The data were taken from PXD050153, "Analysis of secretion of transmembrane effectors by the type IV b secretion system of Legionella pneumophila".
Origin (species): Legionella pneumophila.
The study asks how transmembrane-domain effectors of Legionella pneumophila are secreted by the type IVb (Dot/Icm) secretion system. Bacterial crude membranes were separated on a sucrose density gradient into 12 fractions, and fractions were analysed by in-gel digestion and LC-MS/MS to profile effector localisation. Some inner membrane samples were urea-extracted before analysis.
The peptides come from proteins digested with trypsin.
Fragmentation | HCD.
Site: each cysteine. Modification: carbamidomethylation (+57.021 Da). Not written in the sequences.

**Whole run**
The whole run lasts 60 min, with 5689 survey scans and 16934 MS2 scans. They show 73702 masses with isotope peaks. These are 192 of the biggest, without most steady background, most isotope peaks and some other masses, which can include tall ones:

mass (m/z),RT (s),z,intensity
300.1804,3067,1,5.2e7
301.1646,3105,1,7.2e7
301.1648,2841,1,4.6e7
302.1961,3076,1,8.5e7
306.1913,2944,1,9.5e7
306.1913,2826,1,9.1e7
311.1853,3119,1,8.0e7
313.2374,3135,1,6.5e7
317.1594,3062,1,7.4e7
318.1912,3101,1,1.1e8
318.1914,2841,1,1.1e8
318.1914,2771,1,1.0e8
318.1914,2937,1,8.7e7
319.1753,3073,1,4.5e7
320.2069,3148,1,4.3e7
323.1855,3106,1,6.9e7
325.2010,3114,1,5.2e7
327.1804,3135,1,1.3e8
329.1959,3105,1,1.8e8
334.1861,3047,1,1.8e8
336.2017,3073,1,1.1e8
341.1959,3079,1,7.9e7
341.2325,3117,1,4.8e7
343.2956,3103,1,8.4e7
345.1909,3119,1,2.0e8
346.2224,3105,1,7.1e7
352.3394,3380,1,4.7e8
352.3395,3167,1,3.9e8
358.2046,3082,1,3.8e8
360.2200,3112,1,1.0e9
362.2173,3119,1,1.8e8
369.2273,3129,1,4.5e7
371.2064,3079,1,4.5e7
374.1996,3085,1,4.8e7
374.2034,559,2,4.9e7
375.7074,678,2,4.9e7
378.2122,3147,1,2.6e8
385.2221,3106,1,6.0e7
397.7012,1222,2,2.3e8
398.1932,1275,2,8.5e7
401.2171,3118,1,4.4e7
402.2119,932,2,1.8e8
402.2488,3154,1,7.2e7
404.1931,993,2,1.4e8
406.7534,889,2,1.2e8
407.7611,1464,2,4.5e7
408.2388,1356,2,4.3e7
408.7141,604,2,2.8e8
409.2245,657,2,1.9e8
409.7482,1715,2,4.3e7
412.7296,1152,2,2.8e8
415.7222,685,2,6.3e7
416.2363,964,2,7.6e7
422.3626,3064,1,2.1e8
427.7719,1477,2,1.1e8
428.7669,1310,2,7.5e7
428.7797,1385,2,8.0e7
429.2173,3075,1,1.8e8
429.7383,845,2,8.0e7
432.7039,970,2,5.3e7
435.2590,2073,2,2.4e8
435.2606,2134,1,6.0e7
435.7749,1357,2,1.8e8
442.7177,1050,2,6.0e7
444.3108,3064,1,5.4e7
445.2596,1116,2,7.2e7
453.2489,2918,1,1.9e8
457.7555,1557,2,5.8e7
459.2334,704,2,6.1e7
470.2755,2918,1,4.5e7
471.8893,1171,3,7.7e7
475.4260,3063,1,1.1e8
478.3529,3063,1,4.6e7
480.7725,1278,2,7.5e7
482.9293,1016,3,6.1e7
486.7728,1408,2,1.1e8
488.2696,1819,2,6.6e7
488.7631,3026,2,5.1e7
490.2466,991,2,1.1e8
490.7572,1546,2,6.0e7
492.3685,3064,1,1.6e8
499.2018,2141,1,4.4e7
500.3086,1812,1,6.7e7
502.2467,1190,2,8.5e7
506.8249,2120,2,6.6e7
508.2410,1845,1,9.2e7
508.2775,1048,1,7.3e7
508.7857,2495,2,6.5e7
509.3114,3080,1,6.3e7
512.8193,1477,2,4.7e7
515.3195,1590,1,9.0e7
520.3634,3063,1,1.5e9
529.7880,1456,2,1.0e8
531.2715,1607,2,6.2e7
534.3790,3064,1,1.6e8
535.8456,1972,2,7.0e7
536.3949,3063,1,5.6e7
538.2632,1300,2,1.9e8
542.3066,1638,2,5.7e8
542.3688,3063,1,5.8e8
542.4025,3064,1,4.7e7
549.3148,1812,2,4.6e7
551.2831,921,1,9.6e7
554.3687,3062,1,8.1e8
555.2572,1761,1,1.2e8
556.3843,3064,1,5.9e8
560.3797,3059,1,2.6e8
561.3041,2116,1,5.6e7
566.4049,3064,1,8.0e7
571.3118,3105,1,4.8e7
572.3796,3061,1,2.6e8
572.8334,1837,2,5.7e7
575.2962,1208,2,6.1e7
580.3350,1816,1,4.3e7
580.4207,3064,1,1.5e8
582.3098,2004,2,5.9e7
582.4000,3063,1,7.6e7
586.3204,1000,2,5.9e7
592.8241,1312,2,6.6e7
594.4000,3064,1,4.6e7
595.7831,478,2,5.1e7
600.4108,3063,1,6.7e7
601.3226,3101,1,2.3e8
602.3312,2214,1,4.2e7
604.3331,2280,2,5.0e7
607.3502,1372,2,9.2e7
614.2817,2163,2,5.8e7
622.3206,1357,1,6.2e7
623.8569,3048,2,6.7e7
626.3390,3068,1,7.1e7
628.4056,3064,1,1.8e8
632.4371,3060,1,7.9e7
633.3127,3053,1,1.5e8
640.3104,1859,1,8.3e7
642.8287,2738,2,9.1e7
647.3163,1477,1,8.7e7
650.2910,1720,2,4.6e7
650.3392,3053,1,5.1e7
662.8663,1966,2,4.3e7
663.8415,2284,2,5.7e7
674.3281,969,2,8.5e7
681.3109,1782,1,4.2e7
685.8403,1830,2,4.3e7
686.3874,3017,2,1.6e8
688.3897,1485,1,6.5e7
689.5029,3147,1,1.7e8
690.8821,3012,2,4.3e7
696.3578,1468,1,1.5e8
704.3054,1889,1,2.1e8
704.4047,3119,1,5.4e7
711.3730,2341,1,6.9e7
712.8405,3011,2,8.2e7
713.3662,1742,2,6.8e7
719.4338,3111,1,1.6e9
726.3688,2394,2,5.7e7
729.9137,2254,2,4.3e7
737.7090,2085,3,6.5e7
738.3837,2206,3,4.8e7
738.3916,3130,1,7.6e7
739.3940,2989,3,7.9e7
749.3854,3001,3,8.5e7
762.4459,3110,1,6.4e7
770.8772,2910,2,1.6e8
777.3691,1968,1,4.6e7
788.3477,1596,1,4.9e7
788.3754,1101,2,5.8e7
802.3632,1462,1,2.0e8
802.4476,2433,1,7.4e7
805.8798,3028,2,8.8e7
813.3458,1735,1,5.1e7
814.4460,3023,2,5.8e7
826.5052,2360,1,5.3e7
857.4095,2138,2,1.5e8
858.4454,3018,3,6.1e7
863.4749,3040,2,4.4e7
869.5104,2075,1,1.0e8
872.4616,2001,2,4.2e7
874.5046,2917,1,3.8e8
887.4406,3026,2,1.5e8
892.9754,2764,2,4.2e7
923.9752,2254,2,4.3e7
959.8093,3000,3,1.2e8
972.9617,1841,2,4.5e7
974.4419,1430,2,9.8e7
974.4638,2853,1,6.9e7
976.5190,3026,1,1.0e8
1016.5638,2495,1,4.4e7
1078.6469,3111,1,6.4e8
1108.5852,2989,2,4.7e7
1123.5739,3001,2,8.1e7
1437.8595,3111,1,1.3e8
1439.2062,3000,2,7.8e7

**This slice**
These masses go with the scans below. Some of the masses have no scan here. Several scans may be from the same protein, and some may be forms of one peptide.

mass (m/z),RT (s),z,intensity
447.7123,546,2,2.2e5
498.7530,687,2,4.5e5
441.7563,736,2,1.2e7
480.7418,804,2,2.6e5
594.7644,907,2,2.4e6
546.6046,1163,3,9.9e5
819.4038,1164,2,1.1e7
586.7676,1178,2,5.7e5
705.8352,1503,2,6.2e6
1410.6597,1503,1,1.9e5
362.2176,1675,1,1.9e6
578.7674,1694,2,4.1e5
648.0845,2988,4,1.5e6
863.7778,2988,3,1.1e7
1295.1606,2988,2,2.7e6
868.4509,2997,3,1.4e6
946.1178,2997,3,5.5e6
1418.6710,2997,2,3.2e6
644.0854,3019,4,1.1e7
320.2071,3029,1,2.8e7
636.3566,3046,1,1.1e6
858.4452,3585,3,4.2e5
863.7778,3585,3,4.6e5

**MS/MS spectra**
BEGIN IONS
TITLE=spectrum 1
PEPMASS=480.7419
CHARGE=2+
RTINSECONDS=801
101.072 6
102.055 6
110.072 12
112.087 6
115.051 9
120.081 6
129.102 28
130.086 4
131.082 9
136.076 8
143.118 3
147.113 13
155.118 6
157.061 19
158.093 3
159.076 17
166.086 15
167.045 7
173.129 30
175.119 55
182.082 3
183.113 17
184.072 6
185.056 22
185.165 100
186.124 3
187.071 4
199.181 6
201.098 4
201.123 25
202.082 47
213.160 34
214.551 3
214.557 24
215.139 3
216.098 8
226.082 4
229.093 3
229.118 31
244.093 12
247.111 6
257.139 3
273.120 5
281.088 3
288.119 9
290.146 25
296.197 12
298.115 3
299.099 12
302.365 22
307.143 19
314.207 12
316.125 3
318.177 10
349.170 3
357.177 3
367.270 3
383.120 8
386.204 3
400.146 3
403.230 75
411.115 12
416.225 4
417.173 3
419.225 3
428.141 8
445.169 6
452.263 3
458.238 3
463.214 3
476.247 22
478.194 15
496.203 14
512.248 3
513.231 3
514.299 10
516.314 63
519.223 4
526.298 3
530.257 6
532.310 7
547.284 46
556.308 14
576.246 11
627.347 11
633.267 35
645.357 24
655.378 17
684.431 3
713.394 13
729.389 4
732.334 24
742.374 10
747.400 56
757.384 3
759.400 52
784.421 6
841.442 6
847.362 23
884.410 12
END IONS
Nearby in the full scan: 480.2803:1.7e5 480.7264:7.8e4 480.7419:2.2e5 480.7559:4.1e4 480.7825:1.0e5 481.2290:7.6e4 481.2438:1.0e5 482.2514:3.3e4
Peptide: SNNEIIDR
Posterior probability: 99%
Close rivals: none in contention
Peak assignments:
102.055 imm E
112.087 imm R-NH3
158.093 y1-NH3
175.119 y1
184.072 b2-H2O
185.056 b2-NH3
202.082 b2
273.120 y2-NH3
290.146 y2
298.115 b3-H2O
299.099 b3-NH3
316.125 b3
357.177 int(NEI)
386.204 y3-NH3
403.230 y3
417.173 a4
428.141 b4-NH3
445.169 b4
516.314 y4
627.347 y5-H2O
645.357 y5
742.374 y6-NH3
759.400 y6

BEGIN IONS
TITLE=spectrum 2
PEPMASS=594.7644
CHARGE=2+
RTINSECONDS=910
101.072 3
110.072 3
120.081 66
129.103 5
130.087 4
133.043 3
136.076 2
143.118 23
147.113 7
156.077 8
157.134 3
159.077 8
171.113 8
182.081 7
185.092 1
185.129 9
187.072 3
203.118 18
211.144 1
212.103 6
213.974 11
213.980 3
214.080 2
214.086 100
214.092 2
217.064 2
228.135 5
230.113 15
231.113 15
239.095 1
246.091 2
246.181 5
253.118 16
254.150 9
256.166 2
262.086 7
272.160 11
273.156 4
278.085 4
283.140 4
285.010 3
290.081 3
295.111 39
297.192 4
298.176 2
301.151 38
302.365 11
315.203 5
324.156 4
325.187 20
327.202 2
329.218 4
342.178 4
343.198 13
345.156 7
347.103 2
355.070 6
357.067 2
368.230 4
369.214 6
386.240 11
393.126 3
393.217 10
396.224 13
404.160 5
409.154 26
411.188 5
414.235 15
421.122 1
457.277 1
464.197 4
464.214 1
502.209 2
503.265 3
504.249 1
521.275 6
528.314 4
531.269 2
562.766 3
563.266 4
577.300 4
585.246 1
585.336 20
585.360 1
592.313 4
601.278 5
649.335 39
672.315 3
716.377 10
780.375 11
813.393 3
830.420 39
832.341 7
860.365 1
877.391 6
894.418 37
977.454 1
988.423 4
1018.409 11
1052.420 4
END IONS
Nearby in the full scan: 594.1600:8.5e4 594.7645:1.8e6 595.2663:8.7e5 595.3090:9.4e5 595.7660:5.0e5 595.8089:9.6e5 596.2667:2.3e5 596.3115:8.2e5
Peptide: FM(+15.99)NMGAQM(+15.99)VK
Posterior probability: 99%
Close rivals: none in contention
Peak assignments:
101.072 imm Q
120.081 imm F
129.103 y1-H2O
130.087 y1-NH3
147.113 y1
231.113 b2-CH4SO
246.181 y2
295.111 b2
329.218 y3-CH4SO
345.156 b3-CH4SO
393.126 int(M(+15.99)NM)
393.217 y3
404.160 int(GAQM(+15.99))
409.154 b3
457.277 y4-CH4SO
503.265 y4-H2O
504.249 y4-NH3
521.275 y4
528.314 y5-CH4SO
562.766 prec-CH4SO++
563.266 prec-CH4SO++ isotope
585.336 y6-CH4SO
592.313 y5
649.335 y6
716.377 y7-CH4SO
780.375 y7
830.420 y8-CH4SO
877.391 y8-NH3
894.418 y8
977.454 y9-CH4SO

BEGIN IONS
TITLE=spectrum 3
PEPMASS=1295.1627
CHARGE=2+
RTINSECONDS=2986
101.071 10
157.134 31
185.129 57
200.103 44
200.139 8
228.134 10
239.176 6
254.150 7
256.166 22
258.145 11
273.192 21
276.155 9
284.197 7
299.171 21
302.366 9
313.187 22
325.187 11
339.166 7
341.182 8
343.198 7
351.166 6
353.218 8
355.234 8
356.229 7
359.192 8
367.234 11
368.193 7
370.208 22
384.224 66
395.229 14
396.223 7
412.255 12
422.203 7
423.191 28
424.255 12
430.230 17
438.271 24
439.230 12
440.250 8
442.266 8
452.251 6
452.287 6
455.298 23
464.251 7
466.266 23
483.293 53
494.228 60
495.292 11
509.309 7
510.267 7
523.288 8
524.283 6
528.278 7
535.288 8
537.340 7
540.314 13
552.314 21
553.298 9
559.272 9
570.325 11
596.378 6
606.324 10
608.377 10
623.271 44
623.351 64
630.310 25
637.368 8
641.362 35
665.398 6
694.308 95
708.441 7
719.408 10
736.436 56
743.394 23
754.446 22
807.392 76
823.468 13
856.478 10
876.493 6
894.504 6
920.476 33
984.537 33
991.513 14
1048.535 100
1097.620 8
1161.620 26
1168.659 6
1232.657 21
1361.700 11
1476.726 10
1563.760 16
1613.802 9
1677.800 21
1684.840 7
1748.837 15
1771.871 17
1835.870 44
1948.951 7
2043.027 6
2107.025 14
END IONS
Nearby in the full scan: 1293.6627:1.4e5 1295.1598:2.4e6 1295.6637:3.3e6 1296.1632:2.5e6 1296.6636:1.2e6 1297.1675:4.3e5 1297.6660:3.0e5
Peptide: AIAQVGTISANSDEAIGAIIAEAM(+15.99)EK
Posterior probability: 99%
Close rivals: none in contention
Peak assignments:
101.071 imm Q
157.134 a2
185.129 b2
200.103 int(AQ)
200.139 int(QV-CO)
228.134 int(QV)
256.166 b3
258.145 y2-H2O
276.155 y2
299.171 int(AQV)
313.187 int(IAQ)
355.234 int(IGAI)
356.229 a4
359.192 y3-CH4SO
384.224 b4
412.255 int(IAQV)
423.191 y3
430.230 y4-CH4SO
455.298 a5
466.266 b5-NH3
483.293 b5
494.228 y4
523.288 b6-NH3
540.314 b6
559.272 y5-CH4SO
623.271 y5
623.351 b7-H2O
630.310 y6-CH4SO
641.362 b7
694.308 y6
736.436 b8-H2O
743.394 y7-CH4SO
754.446 b8
807.392 y7
823.468 b9-H2O
856.478 y8-CH4SO
894.504 b10-H2O
920.476 y8
984.537 y10-CH4SO
991.513 y9
1048.535 y10
1097.620 y11-CH4SO
1161.620 y11
1168.659 y12-CH4SO
1232.657 y12
1361.700 y13
1476.726 y14
1563.760 y15
1613.802 y16-CH4SO
1677.800 y16
1684.840 y17-CH4SO
1748.837 y17
1771.871 y18-CH4SO
1835.870 y18
1948.951 y19
2043.027 y21-CH4SO
2107.025 y21

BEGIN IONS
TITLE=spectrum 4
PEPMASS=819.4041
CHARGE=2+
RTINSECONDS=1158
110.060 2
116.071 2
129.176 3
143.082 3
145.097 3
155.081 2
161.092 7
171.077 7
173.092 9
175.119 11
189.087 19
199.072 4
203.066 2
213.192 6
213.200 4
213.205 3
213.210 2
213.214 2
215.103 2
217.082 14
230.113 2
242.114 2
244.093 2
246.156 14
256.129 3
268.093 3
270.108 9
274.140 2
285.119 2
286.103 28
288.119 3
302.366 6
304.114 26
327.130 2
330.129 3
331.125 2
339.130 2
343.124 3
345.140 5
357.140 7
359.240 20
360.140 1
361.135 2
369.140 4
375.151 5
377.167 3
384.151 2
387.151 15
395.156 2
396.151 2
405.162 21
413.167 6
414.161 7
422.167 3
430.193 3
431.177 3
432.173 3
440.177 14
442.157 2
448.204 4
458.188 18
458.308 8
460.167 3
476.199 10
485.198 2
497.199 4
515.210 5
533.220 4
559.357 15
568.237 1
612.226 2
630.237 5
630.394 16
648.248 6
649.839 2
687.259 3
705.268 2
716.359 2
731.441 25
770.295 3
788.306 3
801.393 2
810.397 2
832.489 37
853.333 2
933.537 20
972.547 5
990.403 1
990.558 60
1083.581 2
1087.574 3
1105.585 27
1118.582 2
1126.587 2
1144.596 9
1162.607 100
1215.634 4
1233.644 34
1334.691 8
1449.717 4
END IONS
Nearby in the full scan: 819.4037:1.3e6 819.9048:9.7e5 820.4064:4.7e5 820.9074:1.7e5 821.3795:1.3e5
Peptide: TSDTAGDGTTTATVLAR
Posterior probability: 99%
Close rivals: none in contention
Peak assignments:
145.097 int(TA-CO)
155.081 int(TA-H2O)
161.092 a2
171.077 b2-H2O
173.092 int(TA)
175.119 y1
189.087 b2
199.072 int(DT-H2O)
203.066 int(SD)
217.082 int(DT)
230.113 int(TAG)
244.093 int(AGD)
246.156 y2
256.129 int(TTA-H2O)
270.108 int(DTA-H2O)
274.140 int(TTA)
286.103 b3-H2O
288.119 int(DTA)
304.114 b3
331.125 int(GDGT)
345.140 int(DTAG)
359.240 y3
375.151 int(SDTA)
377.167 a4
387.151 b4-H2O
405.162 b4
448.204 a5
458.188 b5-H2O
458.308 y4
476.199 b5
515.210 b6-H2O
533.220 b6
559.357 y5
630.237 b7-H2O
630.394 y6
648.248 b7
687.259 b8-H2O
705.268 b8
716.359 y15-H2O++
731.441 y7
788.306 b9-H2O
810.397 prec-H2O++
832.489 y8
933.537 y9
972.547 y10-H2O
990.403 b11-H2O
990.558 y10
1087.574 y11-H2O
1105.585 y11
1144.596 y12-H2O
1162.607 y12
1215.634 y13-H2O
1233.644 y13
1334.691 y14
1449.717 y15

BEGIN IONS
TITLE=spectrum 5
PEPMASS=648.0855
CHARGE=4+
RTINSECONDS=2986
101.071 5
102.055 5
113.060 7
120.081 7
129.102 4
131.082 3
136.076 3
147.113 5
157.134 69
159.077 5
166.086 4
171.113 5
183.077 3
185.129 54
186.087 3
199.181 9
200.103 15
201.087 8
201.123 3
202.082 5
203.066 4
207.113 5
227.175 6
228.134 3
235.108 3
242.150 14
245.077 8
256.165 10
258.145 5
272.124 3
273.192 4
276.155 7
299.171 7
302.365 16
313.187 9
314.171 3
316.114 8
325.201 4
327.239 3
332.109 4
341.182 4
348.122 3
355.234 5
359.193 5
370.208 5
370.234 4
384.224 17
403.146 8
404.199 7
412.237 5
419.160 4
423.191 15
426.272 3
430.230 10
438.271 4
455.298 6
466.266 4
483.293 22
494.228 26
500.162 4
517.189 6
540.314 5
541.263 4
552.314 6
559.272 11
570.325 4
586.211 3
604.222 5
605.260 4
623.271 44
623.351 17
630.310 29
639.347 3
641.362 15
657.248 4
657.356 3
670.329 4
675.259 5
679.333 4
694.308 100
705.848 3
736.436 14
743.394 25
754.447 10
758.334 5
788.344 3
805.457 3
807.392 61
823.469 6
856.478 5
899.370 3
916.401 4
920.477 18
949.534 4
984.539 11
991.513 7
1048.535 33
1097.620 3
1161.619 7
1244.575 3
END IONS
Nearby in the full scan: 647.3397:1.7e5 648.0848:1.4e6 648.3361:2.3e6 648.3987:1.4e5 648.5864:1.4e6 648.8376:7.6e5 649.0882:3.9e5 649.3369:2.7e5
Same neutral mass as scan 3, in a different charge state and at about the same time. Recurring here: scan 3's y4, y5, y6, y7, y8, y9, y10 and y11.
Peptide: AIAQVGTISANSDEAIGAIIAEAM(+15.99)EK
Posterior probability: 99%
Close rivals: none in contention
Peak assignments:
101.071 imm Q
102.055 imm E
129.102 y1-H2O
131.082 int(GT-CO)
147.113 y1
157.134 a2
159.077 int(GT)
171.113 int(IG)
183.077 int(EA-H2O)
185.129 b2
186.087 int(AN)
199.181 int(II-CO)
200.103 int(AQ)
201.087 int(EA)
201.123 int(IS)
202.082 int(NS)
203.066 int(SD)
227.175 int(II)
228.134 int(QV)
242.150 int(AIG)
245.077 int(DE)
256.165 b3
258.145 y2-H2O
272.124 int(AEA)
276.155 y2
299.171 int(AQV)
313.187 int(IAQ)
314.171 int(EAI)
316.114 int(DEA)
332.109 int(SDE)
348.122 int(EAM(+15.99))
355.234 int(IGAI)
359.193 y3-CH4SO
384.224 b4
403.146 int(SDEA)
404.199 y7++
419.160 int(AEAM(+15.99))
423.191 y3
430.230 y4-CH4SO
455.298 a5
466.266 b5-NH3
483.293 b5
494.228 y4
540.314 b6
559.272 y5-CH4SO
605.260 y5-H2O
623.271 y5
623.351 b7-H2O
630.310 y6-CH4SO
641.362 b7
694.308 y6
736.436 b8-H2O
743.394 y7-CH4SO
754.447 b8
807.392 y7
823.469 b9-H2O
856.478 y8-CH4SO
920.477 y8
984.539 y10-CH4SO
991.513 y9
1048.535 y10
1097.620 y11-CH4SO
1161.619 y11

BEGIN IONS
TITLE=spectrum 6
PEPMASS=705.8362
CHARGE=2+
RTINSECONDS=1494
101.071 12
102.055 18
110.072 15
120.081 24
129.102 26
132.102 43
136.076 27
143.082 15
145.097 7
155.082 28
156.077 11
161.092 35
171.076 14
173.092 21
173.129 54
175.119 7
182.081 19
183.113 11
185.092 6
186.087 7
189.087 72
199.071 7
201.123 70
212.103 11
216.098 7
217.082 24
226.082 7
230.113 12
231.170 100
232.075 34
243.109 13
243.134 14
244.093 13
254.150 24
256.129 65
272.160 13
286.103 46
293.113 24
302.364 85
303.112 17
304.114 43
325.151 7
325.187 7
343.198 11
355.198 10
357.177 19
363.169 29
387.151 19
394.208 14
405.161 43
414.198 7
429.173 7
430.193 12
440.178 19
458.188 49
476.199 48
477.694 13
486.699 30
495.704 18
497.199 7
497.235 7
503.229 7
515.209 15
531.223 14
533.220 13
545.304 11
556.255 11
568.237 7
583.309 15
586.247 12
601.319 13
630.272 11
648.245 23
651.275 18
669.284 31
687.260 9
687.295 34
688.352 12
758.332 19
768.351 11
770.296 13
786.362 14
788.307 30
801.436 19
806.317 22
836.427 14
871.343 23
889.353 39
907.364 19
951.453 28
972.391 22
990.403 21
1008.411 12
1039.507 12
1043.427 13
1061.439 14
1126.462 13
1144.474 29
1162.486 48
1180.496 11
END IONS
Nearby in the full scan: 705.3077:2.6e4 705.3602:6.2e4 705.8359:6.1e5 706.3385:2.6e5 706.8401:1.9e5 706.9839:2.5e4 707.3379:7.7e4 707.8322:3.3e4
Relative to scan 4, the neutral mass is about 227.14 Da lighter. Recurring here: that scan's b2, b3, b4, b5, b6 and b7. Moved by the same mass: that scan's y3 to 132.102 (y1 here), y4 to 231.170 (y2 here).
Peptide: TSDTAGDGTTTATVL
Posterior probability: 99%
Close rivals: none in contention
Peak assignments:
132.102 y1
161.092 a2
171.076 b2-H2O
189.087 b2
212.103 int(TAG-H2O)
230.113 int(TAG)
231.170 y2
244.093 int(AGD)
254.150 int(ATV-H2O)
272.160 int(ATV)
286.103 b3-H2O
304.114 b3
387.151 b4-H2O
405.161 b4
458.188 b5-H2O
476.199 b5
515.209 b6-H2O
533.220 b6
648.245 b7
687.260 b8-H2O
788.307 b9-H2O
806.317 b9
889.353 b10-H2O
907.364 b10
990.403 b11-H2O
1008.411 b11
1061.439 b12-H2O
1162.486 b13-H2O
1180.496 b13

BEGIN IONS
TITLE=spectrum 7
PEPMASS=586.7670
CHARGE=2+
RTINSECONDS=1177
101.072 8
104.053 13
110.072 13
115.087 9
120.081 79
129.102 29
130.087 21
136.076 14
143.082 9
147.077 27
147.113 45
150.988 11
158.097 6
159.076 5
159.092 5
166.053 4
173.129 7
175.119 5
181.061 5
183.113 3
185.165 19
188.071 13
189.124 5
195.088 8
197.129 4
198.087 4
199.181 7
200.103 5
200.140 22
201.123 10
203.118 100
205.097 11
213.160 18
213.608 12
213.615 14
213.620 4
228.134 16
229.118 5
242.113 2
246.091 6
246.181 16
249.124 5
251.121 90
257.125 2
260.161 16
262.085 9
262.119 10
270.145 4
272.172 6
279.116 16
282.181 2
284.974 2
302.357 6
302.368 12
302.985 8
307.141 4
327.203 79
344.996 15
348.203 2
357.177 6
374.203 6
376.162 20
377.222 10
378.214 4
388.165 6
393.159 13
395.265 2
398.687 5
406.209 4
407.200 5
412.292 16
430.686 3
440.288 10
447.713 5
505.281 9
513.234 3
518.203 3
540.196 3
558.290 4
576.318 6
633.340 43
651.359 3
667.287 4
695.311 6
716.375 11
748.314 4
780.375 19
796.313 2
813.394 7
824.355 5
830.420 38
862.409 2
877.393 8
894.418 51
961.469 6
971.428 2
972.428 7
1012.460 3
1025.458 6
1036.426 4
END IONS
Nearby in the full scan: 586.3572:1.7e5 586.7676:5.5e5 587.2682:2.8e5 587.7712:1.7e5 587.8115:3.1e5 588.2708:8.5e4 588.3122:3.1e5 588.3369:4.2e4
Relative to scan 2, this peptide measures about 15.99 Da lighter. The peaks in common include that scan's y1, y2, y7 and y8. Shifted by that mass: scan 2's b2 to 279.116, b3 to 393.159, y3 to 377.222, y4 to 505.281, y5 to 576.318.
Peptide: FMNM(+15.99)GAQMVK
Posterior probability: 99%
Close rivals: none in contention
Peak assignments:
101.072 imm Q
104.053 imm M
120.081 imm F
129.102 y1-H2O
130.087 y1-NH3
147.113 y1
246.181 y2
251.121 a2
257.125 int(GAQ)
279.116 b2
377.222 y3
388.165 int(GAQM)
393.159 b3
447.713 y8++
505.281 y4
513.234 y9++
540.196 b4
576.318 y5
633.340 y6
716.375 y7-CH4SO
780.375 y7
796.313 b7
830.420 y8-CH4SO
877.393 y8-NH3
894.418 y8
1025.458 y9

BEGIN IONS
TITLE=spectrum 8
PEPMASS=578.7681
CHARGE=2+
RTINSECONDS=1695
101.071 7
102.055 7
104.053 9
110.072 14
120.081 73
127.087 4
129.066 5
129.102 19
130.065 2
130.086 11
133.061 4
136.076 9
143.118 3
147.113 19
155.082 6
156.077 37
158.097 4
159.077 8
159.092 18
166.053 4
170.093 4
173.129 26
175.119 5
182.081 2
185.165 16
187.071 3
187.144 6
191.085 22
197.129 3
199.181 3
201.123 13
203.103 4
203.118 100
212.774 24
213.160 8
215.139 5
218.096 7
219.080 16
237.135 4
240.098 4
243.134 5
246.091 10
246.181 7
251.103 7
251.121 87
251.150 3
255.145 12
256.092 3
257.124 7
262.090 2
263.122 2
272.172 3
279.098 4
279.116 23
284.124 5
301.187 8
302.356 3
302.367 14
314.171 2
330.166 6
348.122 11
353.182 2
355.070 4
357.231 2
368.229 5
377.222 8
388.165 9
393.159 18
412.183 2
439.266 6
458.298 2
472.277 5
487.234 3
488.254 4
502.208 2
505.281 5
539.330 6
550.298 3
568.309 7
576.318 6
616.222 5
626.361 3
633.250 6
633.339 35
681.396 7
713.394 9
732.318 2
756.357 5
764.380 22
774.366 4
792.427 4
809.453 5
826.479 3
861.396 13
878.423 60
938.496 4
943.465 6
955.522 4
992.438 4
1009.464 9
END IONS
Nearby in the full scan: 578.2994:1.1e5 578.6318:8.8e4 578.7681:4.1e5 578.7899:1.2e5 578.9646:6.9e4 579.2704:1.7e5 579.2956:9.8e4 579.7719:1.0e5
Against scan 7, the neutral mass is about 16.00 Da lighter. Shared peaks include that scan's b2, b3, y1, y2, y3, y4, y5 and y6. Moved by the same mass: scan 7's y7 to 764.380, y8 to 878.423, y9 to 1009.464.
Peptide: FMNMGAQMVK
Posterior probability: 99%
Close rivals: none in contention
Peak assignments:
101.071 imm Q
104.053 imm M
120.081 imm F
129.102 y1-H2O
130.086 y1-NH3
147.113 y1
246.181 y2
251.121 a2
257.124 int(GAQ)
279.116 b2
377.222 y3
388.165 int(MGAQ)
393.159 b3
488.254 y4-NH3
505.281 y4
576.318 y5
633.339 y6
764.380 y7
861.396 y8-NH3
878.423 y8
992.438 y9-NH3
1009.464 y9

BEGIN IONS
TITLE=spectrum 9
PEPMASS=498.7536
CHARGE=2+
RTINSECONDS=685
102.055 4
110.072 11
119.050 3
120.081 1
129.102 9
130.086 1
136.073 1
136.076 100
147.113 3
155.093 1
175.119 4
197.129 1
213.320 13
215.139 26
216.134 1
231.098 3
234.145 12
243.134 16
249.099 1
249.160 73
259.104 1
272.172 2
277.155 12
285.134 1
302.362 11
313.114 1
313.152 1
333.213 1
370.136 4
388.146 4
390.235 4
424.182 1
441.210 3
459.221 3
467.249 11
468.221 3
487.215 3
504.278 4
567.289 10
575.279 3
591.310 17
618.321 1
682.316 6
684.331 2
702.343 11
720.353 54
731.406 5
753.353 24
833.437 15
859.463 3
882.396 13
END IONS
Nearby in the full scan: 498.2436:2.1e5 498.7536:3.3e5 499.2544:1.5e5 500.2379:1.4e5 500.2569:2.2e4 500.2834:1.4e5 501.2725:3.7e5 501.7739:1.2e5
Peptide: YLESNGVSK
Posterior probability: 99%
Close rivals: none in contention
Peak assignments:
102.055 imm E
129.102 y1-H2O
130.086 y1-NH3
136.076 imm Y
147.113 y1
215.139 int(LE-CO)
216.134 y2-H2O
234.145 y2
243.134 int(LE)
249.160 a2
259.104 int(SNG)
277.155 b2
333.213 y3
388.146 int(ESNG)
390.235 y4
504.278 y5
591.310 y6
702.343 y7-H2O
720.353 y7
833.437 y8

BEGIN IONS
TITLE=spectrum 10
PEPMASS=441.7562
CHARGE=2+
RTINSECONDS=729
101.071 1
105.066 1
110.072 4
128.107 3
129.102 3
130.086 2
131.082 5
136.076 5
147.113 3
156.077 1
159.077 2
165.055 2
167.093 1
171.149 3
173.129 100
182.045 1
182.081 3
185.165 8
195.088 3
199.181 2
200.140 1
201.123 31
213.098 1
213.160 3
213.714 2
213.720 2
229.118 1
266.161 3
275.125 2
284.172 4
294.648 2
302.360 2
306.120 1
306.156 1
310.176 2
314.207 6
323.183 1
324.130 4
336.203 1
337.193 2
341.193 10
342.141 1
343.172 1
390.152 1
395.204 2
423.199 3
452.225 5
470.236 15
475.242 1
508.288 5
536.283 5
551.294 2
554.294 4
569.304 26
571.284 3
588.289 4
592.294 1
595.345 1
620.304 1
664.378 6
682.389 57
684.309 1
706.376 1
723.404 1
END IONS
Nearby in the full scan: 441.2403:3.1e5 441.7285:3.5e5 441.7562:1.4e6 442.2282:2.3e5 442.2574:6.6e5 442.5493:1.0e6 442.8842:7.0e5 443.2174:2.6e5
Peptide: SILVEGHK
Posterior probability: 99%
Close rivals: none in contention
Peak assignments:
110.072 imm H
129.102 y1-H2O
130.086 y1-NH3
147.113 y1
167.093 int(GH-CO)
173.129 a2
185.165 int(LV-CO)
195.088 int(GH)
201.123 b2
213.160 int(LV)
229.118 int(VE)
266.161 y2-H2O
284.172 y2
306.120 int(EGH-H2O)
314.207 b3
323.183 y3-H2O
324.130 int(EGH)
341.193 y3
423.199 int(VEGH)
452.225 y4-H2O
470.236 y4
551.294 y5-H2O
569.304 y5
664.378 y6-H2O
682.389 y6

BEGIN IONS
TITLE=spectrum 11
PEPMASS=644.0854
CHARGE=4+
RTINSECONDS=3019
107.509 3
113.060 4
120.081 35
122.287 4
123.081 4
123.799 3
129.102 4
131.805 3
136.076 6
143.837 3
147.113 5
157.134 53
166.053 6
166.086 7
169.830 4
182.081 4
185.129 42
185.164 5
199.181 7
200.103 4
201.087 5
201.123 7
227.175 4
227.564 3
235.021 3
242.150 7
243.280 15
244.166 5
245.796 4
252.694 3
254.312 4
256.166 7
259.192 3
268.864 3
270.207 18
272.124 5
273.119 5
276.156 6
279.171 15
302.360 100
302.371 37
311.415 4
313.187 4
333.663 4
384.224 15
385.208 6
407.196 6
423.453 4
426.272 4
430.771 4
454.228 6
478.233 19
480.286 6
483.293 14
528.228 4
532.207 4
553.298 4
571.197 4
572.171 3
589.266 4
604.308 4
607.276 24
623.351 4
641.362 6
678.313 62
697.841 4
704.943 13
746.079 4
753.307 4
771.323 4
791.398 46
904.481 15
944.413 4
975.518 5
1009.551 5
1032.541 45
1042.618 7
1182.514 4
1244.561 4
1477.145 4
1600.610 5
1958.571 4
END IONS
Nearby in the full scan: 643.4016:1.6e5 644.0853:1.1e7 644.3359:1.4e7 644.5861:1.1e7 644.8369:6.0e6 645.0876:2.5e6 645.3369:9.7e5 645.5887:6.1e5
Against scan 3, the neutral mass is about 16.00 Da lighter. Shared peaks include scan 3's b2, b3, b4, b5, b7 and y2. Shifted by that mass: that scan's y3 to 407.196, y4 to 478.233, y5 to 607.276, y6 to 678.313, y7 to 791.398.
Peptide: AIAQVGTISANSDEAIGAIIAEAMEK
Posterior probability: 99%
Close rivals: none in contention
Peak assignments:
129.102 y1-H2O
147.113 y1
157.134 a2
185.129 b2
199.181 int(II-CO)
200.103 int(AQ)
201.087 int(EA)
201.123 int(IS)
227.175 int(II)
242.150 int(AIG)
256.166 b3
272.124 int(AEA)
273.119 int(SAN)
276.156 y2
313.187 int(IAQ)
384.224 b4
385.208 int(IAEA)
407.196 y3
478.233 y4
483.293 b5
589.266 y5-H2O
607.276 y5
623.351 b7-H2O
641.362 b7
678.313 y6
791.398 y7
904.481 y8
975.518 y9
1032.541 y10

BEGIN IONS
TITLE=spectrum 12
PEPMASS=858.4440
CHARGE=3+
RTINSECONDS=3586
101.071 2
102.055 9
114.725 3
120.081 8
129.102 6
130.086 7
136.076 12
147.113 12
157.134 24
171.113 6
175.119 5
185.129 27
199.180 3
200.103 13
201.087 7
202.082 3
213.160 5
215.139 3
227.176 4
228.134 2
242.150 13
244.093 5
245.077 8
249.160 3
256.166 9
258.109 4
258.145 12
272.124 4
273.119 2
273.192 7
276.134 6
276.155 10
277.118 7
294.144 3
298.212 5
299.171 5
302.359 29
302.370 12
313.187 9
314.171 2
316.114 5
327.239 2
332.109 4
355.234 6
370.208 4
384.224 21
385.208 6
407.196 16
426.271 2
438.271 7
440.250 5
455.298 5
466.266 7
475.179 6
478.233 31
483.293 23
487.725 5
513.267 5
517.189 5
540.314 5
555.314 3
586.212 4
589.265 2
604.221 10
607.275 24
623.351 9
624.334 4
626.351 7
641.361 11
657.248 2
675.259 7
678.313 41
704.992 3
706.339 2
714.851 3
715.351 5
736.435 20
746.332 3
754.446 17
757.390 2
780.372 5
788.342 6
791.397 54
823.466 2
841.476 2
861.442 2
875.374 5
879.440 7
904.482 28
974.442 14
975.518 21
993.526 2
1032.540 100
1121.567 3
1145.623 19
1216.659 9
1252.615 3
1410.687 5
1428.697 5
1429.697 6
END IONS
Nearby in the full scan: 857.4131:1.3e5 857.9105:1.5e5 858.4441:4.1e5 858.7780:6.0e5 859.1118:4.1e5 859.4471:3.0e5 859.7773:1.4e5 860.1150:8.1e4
The same neutral mass as scan 11, in a different charge state, but 9 min later. Shared peaks include that scan's y3, y4, y5, y6, y7, y8, y9 and y10.
Peptide: AIAQVGTISANSDEAIGAIIAEAMEK
Posterior probability: 99%
Close rivals: none in contention
Peak assignments:
101.071 imm Q
102.055 imm E
129.102 y1-H2O
130.086 y1-NH3
147.113 y1
157.134 a2
171.113 int(IG)
185.129 b2
199.180 int(II-CO)
200.103 int(AQ)
201.087 int(EA)
202.082 int(NS)
215.139 int(TI)
227.176 int(II)
228.134 int(QV)
242.150 int(AIG)
245.077 int(DE)
256.166 b3
258.145 y2-H2O
272.124 int(AEA)
273.119 int(SAN)
276.155 y2
298.212 int(AII)
299.171 int(AQV)
313.187 int(IAQ)
314.171 int(EAI)
316.114 int(DEA)
332.109 int(SDE)
355.234 int(IGAI)
384.224 b4
385.208 int(IAEA)
407.196 y3
455.298 a5
466.266 b5-NH3
478.233 y4
483.293 b5
540.314 b6
589.265 y5-H2O
607.275 y5
623.351 b7-H2O
624.334 b7-NH3
641.361 b7
678.313 y6
736.435 b8-H2O
754.446 b8
791.397 y7
823.466 b9-H2O
841.476 b9
904.482 y8
975.518 y9
1032.540 y10
1145.623 y11
1216.659 y12
1410.687 b15-H2O
1428.697 b15
1429.697 b15 isotope

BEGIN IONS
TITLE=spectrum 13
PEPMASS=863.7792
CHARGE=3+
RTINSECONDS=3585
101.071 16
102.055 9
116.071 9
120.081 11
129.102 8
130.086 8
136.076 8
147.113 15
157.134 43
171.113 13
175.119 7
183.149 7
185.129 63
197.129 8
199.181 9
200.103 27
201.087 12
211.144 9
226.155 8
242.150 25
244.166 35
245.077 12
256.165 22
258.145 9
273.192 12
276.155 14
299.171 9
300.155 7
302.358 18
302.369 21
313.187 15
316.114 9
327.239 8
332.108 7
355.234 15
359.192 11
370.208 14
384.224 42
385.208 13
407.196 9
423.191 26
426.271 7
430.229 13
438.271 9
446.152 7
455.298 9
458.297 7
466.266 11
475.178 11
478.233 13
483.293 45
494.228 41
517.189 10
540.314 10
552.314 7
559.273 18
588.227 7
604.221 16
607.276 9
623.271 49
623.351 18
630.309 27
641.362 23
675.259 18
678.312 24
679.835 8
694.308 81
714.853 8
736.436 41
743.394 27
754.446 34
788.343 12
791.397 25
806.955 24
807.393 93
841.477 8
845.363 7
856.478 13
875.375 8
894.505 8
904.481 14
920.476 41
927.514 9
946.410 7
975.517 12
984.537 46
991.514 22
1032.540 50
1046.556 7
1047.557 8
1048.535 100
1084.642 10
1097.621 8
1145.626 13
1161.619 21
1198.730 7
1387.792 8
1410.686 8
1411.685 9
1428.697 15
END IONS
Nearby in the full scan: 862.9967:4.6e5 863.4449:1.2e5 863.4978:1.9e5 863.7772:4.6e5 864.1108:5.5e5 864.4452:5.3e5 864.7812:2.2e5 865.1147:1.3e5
Same neutral mass as scan 5, in a different charge state, but 10 min later. Shared peaks include that scan's y4, y5, y6, y7, y8, y9, y10 and y11.
Peptide: AIAQVGTISANSDEAIGAIIAEAM(+15.99)EK
Posterior probability: 99%
Close rivals: none in contention
Peak assignments:
101.071 imm Q
102.055 imm E
129.102 y1-H2O
130.086 y1-NH3
147.113 y1
157.134 a2
171.113 int(IG)
185.129 b2
200.103 int(AQ)
201.087 int(EA)
242.150 int(AIG)
245.077 int(DE)
256.165 b3
258.145 y2-H2O
276.155 y2
299.171 int(AQV)
313.187 int(IAQ)
316.114 int(DEA)
332.108 int(SDE)
355.234 int(IGAI)
359.192 y3-CH4SO
384.224 b4
385.208 int(IAEA)
423.191 y3
430.229 y4-CH4SO
446.152 int(NSDE)
455.298 a5
466.266 b5-NH3
483.293 b5
494.228 y4
540.314 b6
559.273 y5-CH4SO
623.271 y5
623.351 b7-H2O
630.309 y6-CH4SO
641.362 b7
694.308 y6
736.436 b8-H2O
743.394 y7-CH4SO
754.446 b8
807.393 y7
841.477 b9
856.478 y8-CH4SO
894.505 b10-H2O
920.476 y8
927.514 y9-CH4SO
984.537 y10-CH4SO
991.514 y9
1048.535 y10
1097.621 y11-CH4SO
1161.619 y11
1410.686 b15-H2O
1411.685 b15-H2O isotope
1428.697 b15

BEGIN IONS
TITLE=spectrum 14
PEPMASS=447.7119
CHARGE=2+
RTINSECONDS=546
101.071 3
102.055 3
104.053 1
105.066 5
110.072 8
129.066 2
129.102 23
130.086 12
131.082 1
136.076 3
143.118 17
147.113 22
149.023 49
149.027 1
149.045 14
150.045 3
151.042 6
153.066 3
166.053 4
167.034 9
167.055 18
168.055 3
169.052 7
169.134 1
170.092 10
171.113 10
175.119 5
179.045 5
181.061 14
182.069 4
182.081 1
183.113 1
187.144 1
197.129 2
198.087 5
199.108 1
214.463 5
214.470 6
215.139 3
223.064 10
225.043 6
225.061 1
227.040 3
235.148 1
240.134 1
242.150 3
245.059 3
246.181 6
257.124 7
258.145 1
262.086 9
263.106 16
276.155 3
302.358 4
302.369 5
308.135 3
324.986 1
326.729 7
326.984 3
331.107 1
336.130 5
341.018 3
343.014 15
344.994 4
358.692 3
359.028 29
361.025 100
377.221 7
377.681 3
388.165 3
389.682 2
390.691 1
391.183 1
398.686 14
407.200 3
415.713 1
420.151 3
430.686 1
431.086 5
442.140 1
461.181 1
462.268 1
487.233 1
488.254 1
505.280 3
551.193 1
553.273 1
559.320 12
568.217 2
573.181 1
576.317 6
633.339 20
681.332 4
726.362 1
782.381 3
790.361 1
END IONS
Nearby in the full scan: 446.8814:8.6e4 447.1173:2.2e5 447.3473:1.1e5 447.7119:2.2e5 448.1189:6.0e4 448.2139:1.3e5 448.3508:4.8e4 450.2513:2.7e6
Compared with scan 7, this peptide measures about 278.11 Da lighter. Recurring here: that scan's y1, y2, y3, y4, y5 and y6. Moved by the same mass: scan 7's b4 to 262.086 (b2 here).
Peptide: NM(+15.99)GAQMVK
Posterior probability: 90%
Close rivals: none in contention
Peak assignments:
101.071 imm Q
104.053 imm M
129.102 y1-H2O
130.086 y1-NH3
147.113 y1
198.087 b2-CH4SO
245.059 b2-NH3
246.181 y2
262.086 b2
358.692 y7-CH4SO++
377.221 y3
390.691 y7++
415.713 prec-CH4SO++
488.254 y4-NH3
505.280 y4
576.317 y5
633.339 y6

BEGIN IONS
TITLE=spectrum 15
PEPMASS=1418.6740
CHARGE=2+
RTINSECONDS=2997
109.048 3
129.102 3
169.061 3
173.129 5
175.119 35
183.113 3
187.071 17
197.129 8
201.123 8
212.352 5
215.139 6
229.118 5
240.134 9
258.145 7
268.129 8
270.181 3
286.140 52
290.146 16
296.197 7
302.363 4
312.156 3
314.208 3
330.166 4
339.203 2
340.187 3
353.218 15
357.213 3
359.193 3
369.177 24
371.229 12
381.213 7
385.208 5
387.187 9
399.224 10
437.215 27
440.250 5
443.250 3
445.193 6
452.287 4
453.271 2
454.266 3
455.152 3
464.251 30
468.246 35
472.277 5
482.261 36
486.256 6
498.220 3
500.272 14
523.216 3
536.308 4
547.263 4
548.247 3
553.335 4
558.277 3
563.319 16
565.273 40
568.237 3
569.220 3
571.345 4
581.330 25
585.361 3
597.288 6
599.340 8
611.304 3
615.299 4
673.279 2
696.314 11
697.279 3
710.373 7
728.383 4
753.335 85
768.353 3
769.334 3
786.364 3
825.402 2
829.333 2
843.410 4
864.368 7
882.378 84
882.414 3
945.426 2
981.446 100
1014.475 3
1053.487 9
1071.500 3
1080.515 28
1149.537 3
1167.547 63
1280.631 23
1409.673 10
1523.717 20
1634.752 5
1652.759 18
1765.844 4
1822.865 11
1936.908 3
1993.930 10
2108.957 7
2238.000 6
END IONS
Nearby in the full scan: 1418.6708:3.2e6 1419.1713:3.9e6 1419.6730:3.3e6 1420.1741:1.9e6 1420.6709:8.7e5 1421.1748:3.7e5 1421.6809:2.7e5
Peptide: EGVITVEDGNGLENELSVVEGMQFDR
Posterior probability: 99%
Close rivals: none in contention
Peak assignments:
169.061 b2-H2O
173.129 int(TV-CO)
175.119 y1
183.113 int(TV-H2O)
187.071 b2
197.129 int(IT-H2O)
201.123 int(TV)
215.139 int(IT)
229.118 int(VE)
258.145 a3
268.129 b3-H2O
270.181 int(GVI)
286.140 b3
290.146 y2
296.197 int(VIT-H2O)
312.156 int(TVE-H2O)
314.208 int(VIT)
330.166 int(TVE)
371.229 a4
381.213 b4-H2O
385.208 int(VVEG)
399.224 b4
437.215 y3
443.250 int(ITVE)
445.193 int(TVED)
472.277 a5
482.261 b5-H2O
500.272 b5
547.263 y4-H2O
548.247 y4-NH3
565.273 y4
571.345 a6
581.330 b6-H2O
599.340 b6
696.314 y5
710.373 b7-H2O
728.383 b7
753.335 y6
825.402 b8-H2O
843.410 b8
864.368 y7-H2O
882.378 y7
882.414 b9-H2O
981.446 y8
1014.475 b10
1053.487 b11-H2O
1071.500 b11
1080.515 y9
1149.537 y10-H2O
1167.547 y10
1280.631 y11
1409.673 y12
1523.717 y13
1634.752 y14-H2O
1652.759 y14
1765.844 y15
1822.865 y16
1936.908 y17
1993.930 y18
2108.957 y19
2238.000 y20

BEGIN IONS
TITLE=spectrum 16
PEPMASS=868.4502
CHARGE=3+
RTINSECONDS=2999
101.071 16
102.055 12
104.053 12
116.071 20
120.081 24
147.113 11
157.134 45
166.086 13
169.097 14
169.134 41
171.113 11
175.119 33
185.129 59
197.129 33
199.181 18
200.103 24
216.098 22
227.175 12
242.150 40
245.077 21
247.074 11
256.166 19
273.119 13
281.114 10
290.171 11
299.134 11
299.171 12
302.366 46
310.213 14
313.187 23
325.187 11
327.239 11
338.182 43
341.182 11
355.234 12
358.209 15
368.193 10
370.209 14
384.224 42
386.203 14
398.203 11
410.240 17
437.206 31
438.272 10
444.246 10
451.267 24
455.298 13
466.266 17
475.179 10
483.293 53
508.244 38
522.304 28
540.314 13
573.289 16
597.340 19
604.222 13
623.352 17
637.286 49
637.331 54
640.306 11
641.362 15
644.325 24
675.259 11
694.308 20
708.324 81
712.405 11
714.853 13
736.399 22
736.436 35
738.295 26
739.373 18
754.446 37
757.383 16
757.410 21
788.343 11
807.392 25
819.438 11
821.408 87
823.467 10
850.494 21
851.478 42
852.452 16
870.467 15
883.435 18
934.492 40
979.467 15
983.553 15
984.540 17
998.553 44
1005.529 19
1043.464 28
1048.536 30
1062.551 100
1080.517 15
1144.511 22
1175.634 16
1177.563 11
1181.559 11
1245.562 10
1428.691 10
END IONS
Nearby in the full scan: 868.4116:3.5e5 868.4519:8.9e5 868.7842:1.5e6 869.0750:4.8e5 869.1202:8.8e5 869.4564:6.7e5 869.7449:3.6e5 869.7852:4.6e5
Compared with scan 13, the neutral mass is about 14.01 Da heavier. Shared peaks include that scan's b3, b4, b5, b6, b7, b8, b15 and y1. Moved by the same mass: scan 13's y2 to 290.171, y3 to 437.206, y4 to 508.244, y5 to 637.286, y6 to 708.324.
Peptide: AIAQVGTISANSDEAIGAIIAEAM(+15.99)E(+14.02)K
Posterior probability: 90%
Close rivals: none in contention
Peak assignments:
101.071 imm Q
102.055 imm E
104.053 imm M
147.113 y1
157.134 a2
185.129 b2
242.150 int(AIG)
256.166 b3
273.119 int(SAN)
290.171 y2
299.171 int(AQV)
313.187 int(IAQ)
355.234 int(IGAI)
384.224 b4
386.203 int(QVGT)
437.206 y3
444.246 y4-CH4SO
455.298 a5
466.266 b5-NH3
483.293 b5
508.244 y4
522.304 b6-H2O
540.314 b6
573.289 y5-CH4SO
623.352 b7-H2O
637.286 y5
641.362 b7
644.325 y6-CH4SO
708.324 y6
736.436 b8-H2O
754.446 b8
757.410 y7-CH4SO
821.408 y7
823.467 b9-H2O
934.492 y8
998.553 y10-CH4SO
1005.529 y9
1062.551 y10
1175.634 y11
1428.691 b15

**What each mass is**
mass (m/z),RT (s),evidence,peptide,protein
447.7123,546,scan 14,NM(+15.99)GAQMVK,groEL
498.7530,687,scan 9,YLESNGVSK,rplX
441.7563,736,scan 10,SILVEGHK,groEL
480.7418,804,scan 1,SNNEIIDR,rplX
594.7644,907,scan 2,FM(+15.99)NMGAQM(+15.99)VK,groEL
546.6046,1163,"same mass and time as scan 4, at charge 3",TSDTAGDGTTTATVLAR,groEL
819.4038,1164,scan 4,TSDTAGDGTTTATVLAR,groEL
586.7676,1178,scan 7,FMNM(+15.99)GAQMVK,groEL
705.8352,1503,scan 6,TSDTAGDGTTTATVL,groEL
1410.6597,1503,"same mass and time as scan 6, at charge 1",TSDTAGDGTTTATVL,groEL
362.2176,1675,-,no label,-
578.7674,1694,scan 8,FMNMGAQMVK,groEL
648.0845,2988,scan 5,AIAQVGTISANSDEAIGAIIAEAM(+15.99)EK,groEL
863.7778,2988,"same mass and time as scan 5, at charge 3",AIAQVGTISANSDEAIGAIIAEAM(+15.99)EK,groEL
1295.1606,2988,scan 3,AIAQVGTISANSDEAIGAIIAEAM(+15.99)EK,groEL
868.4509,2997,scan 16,AIAQVGTISANSDEAIGAIIAEAM(+15.99)E(+14.02)K,groEL
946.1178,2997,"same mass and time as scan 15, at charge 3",EGVITVEDGNGLENELSVVEGMQFDR,groEL
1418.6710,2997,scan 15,EGVITVEDGNGLENELSVVEGMQFDR,groEL
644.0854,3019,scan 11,AIAQVGTISANSDEAIGAIIAEAMEK,groEL
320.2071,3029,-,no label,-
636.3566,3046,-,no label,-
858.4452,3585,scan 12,AIAQVGTISANSDEAIGAIIAEAMEK,groEL
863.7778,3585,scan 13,AIAQVGTISANSDEAIGAIIAEAM(+15.99)EK,groEL

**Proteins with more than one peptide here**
- Scans 1 and 9: 2 peptides of Large ribosomal subunit protein uL24 (rplX, Q5ZYN2). These scans cover residues 86-94 and 101-108 of its 109 residues.
- Scans 2, 3, 4, 5, 6, 7, 8, 10, 11, 12, 13, 14, 15 and 16: 7 peptides of Chaperonin GroEL (groEL, Q5ZXP3). These scans cover residues 65-74, 80-104, 142-167 and 171-196 of its 548 residues.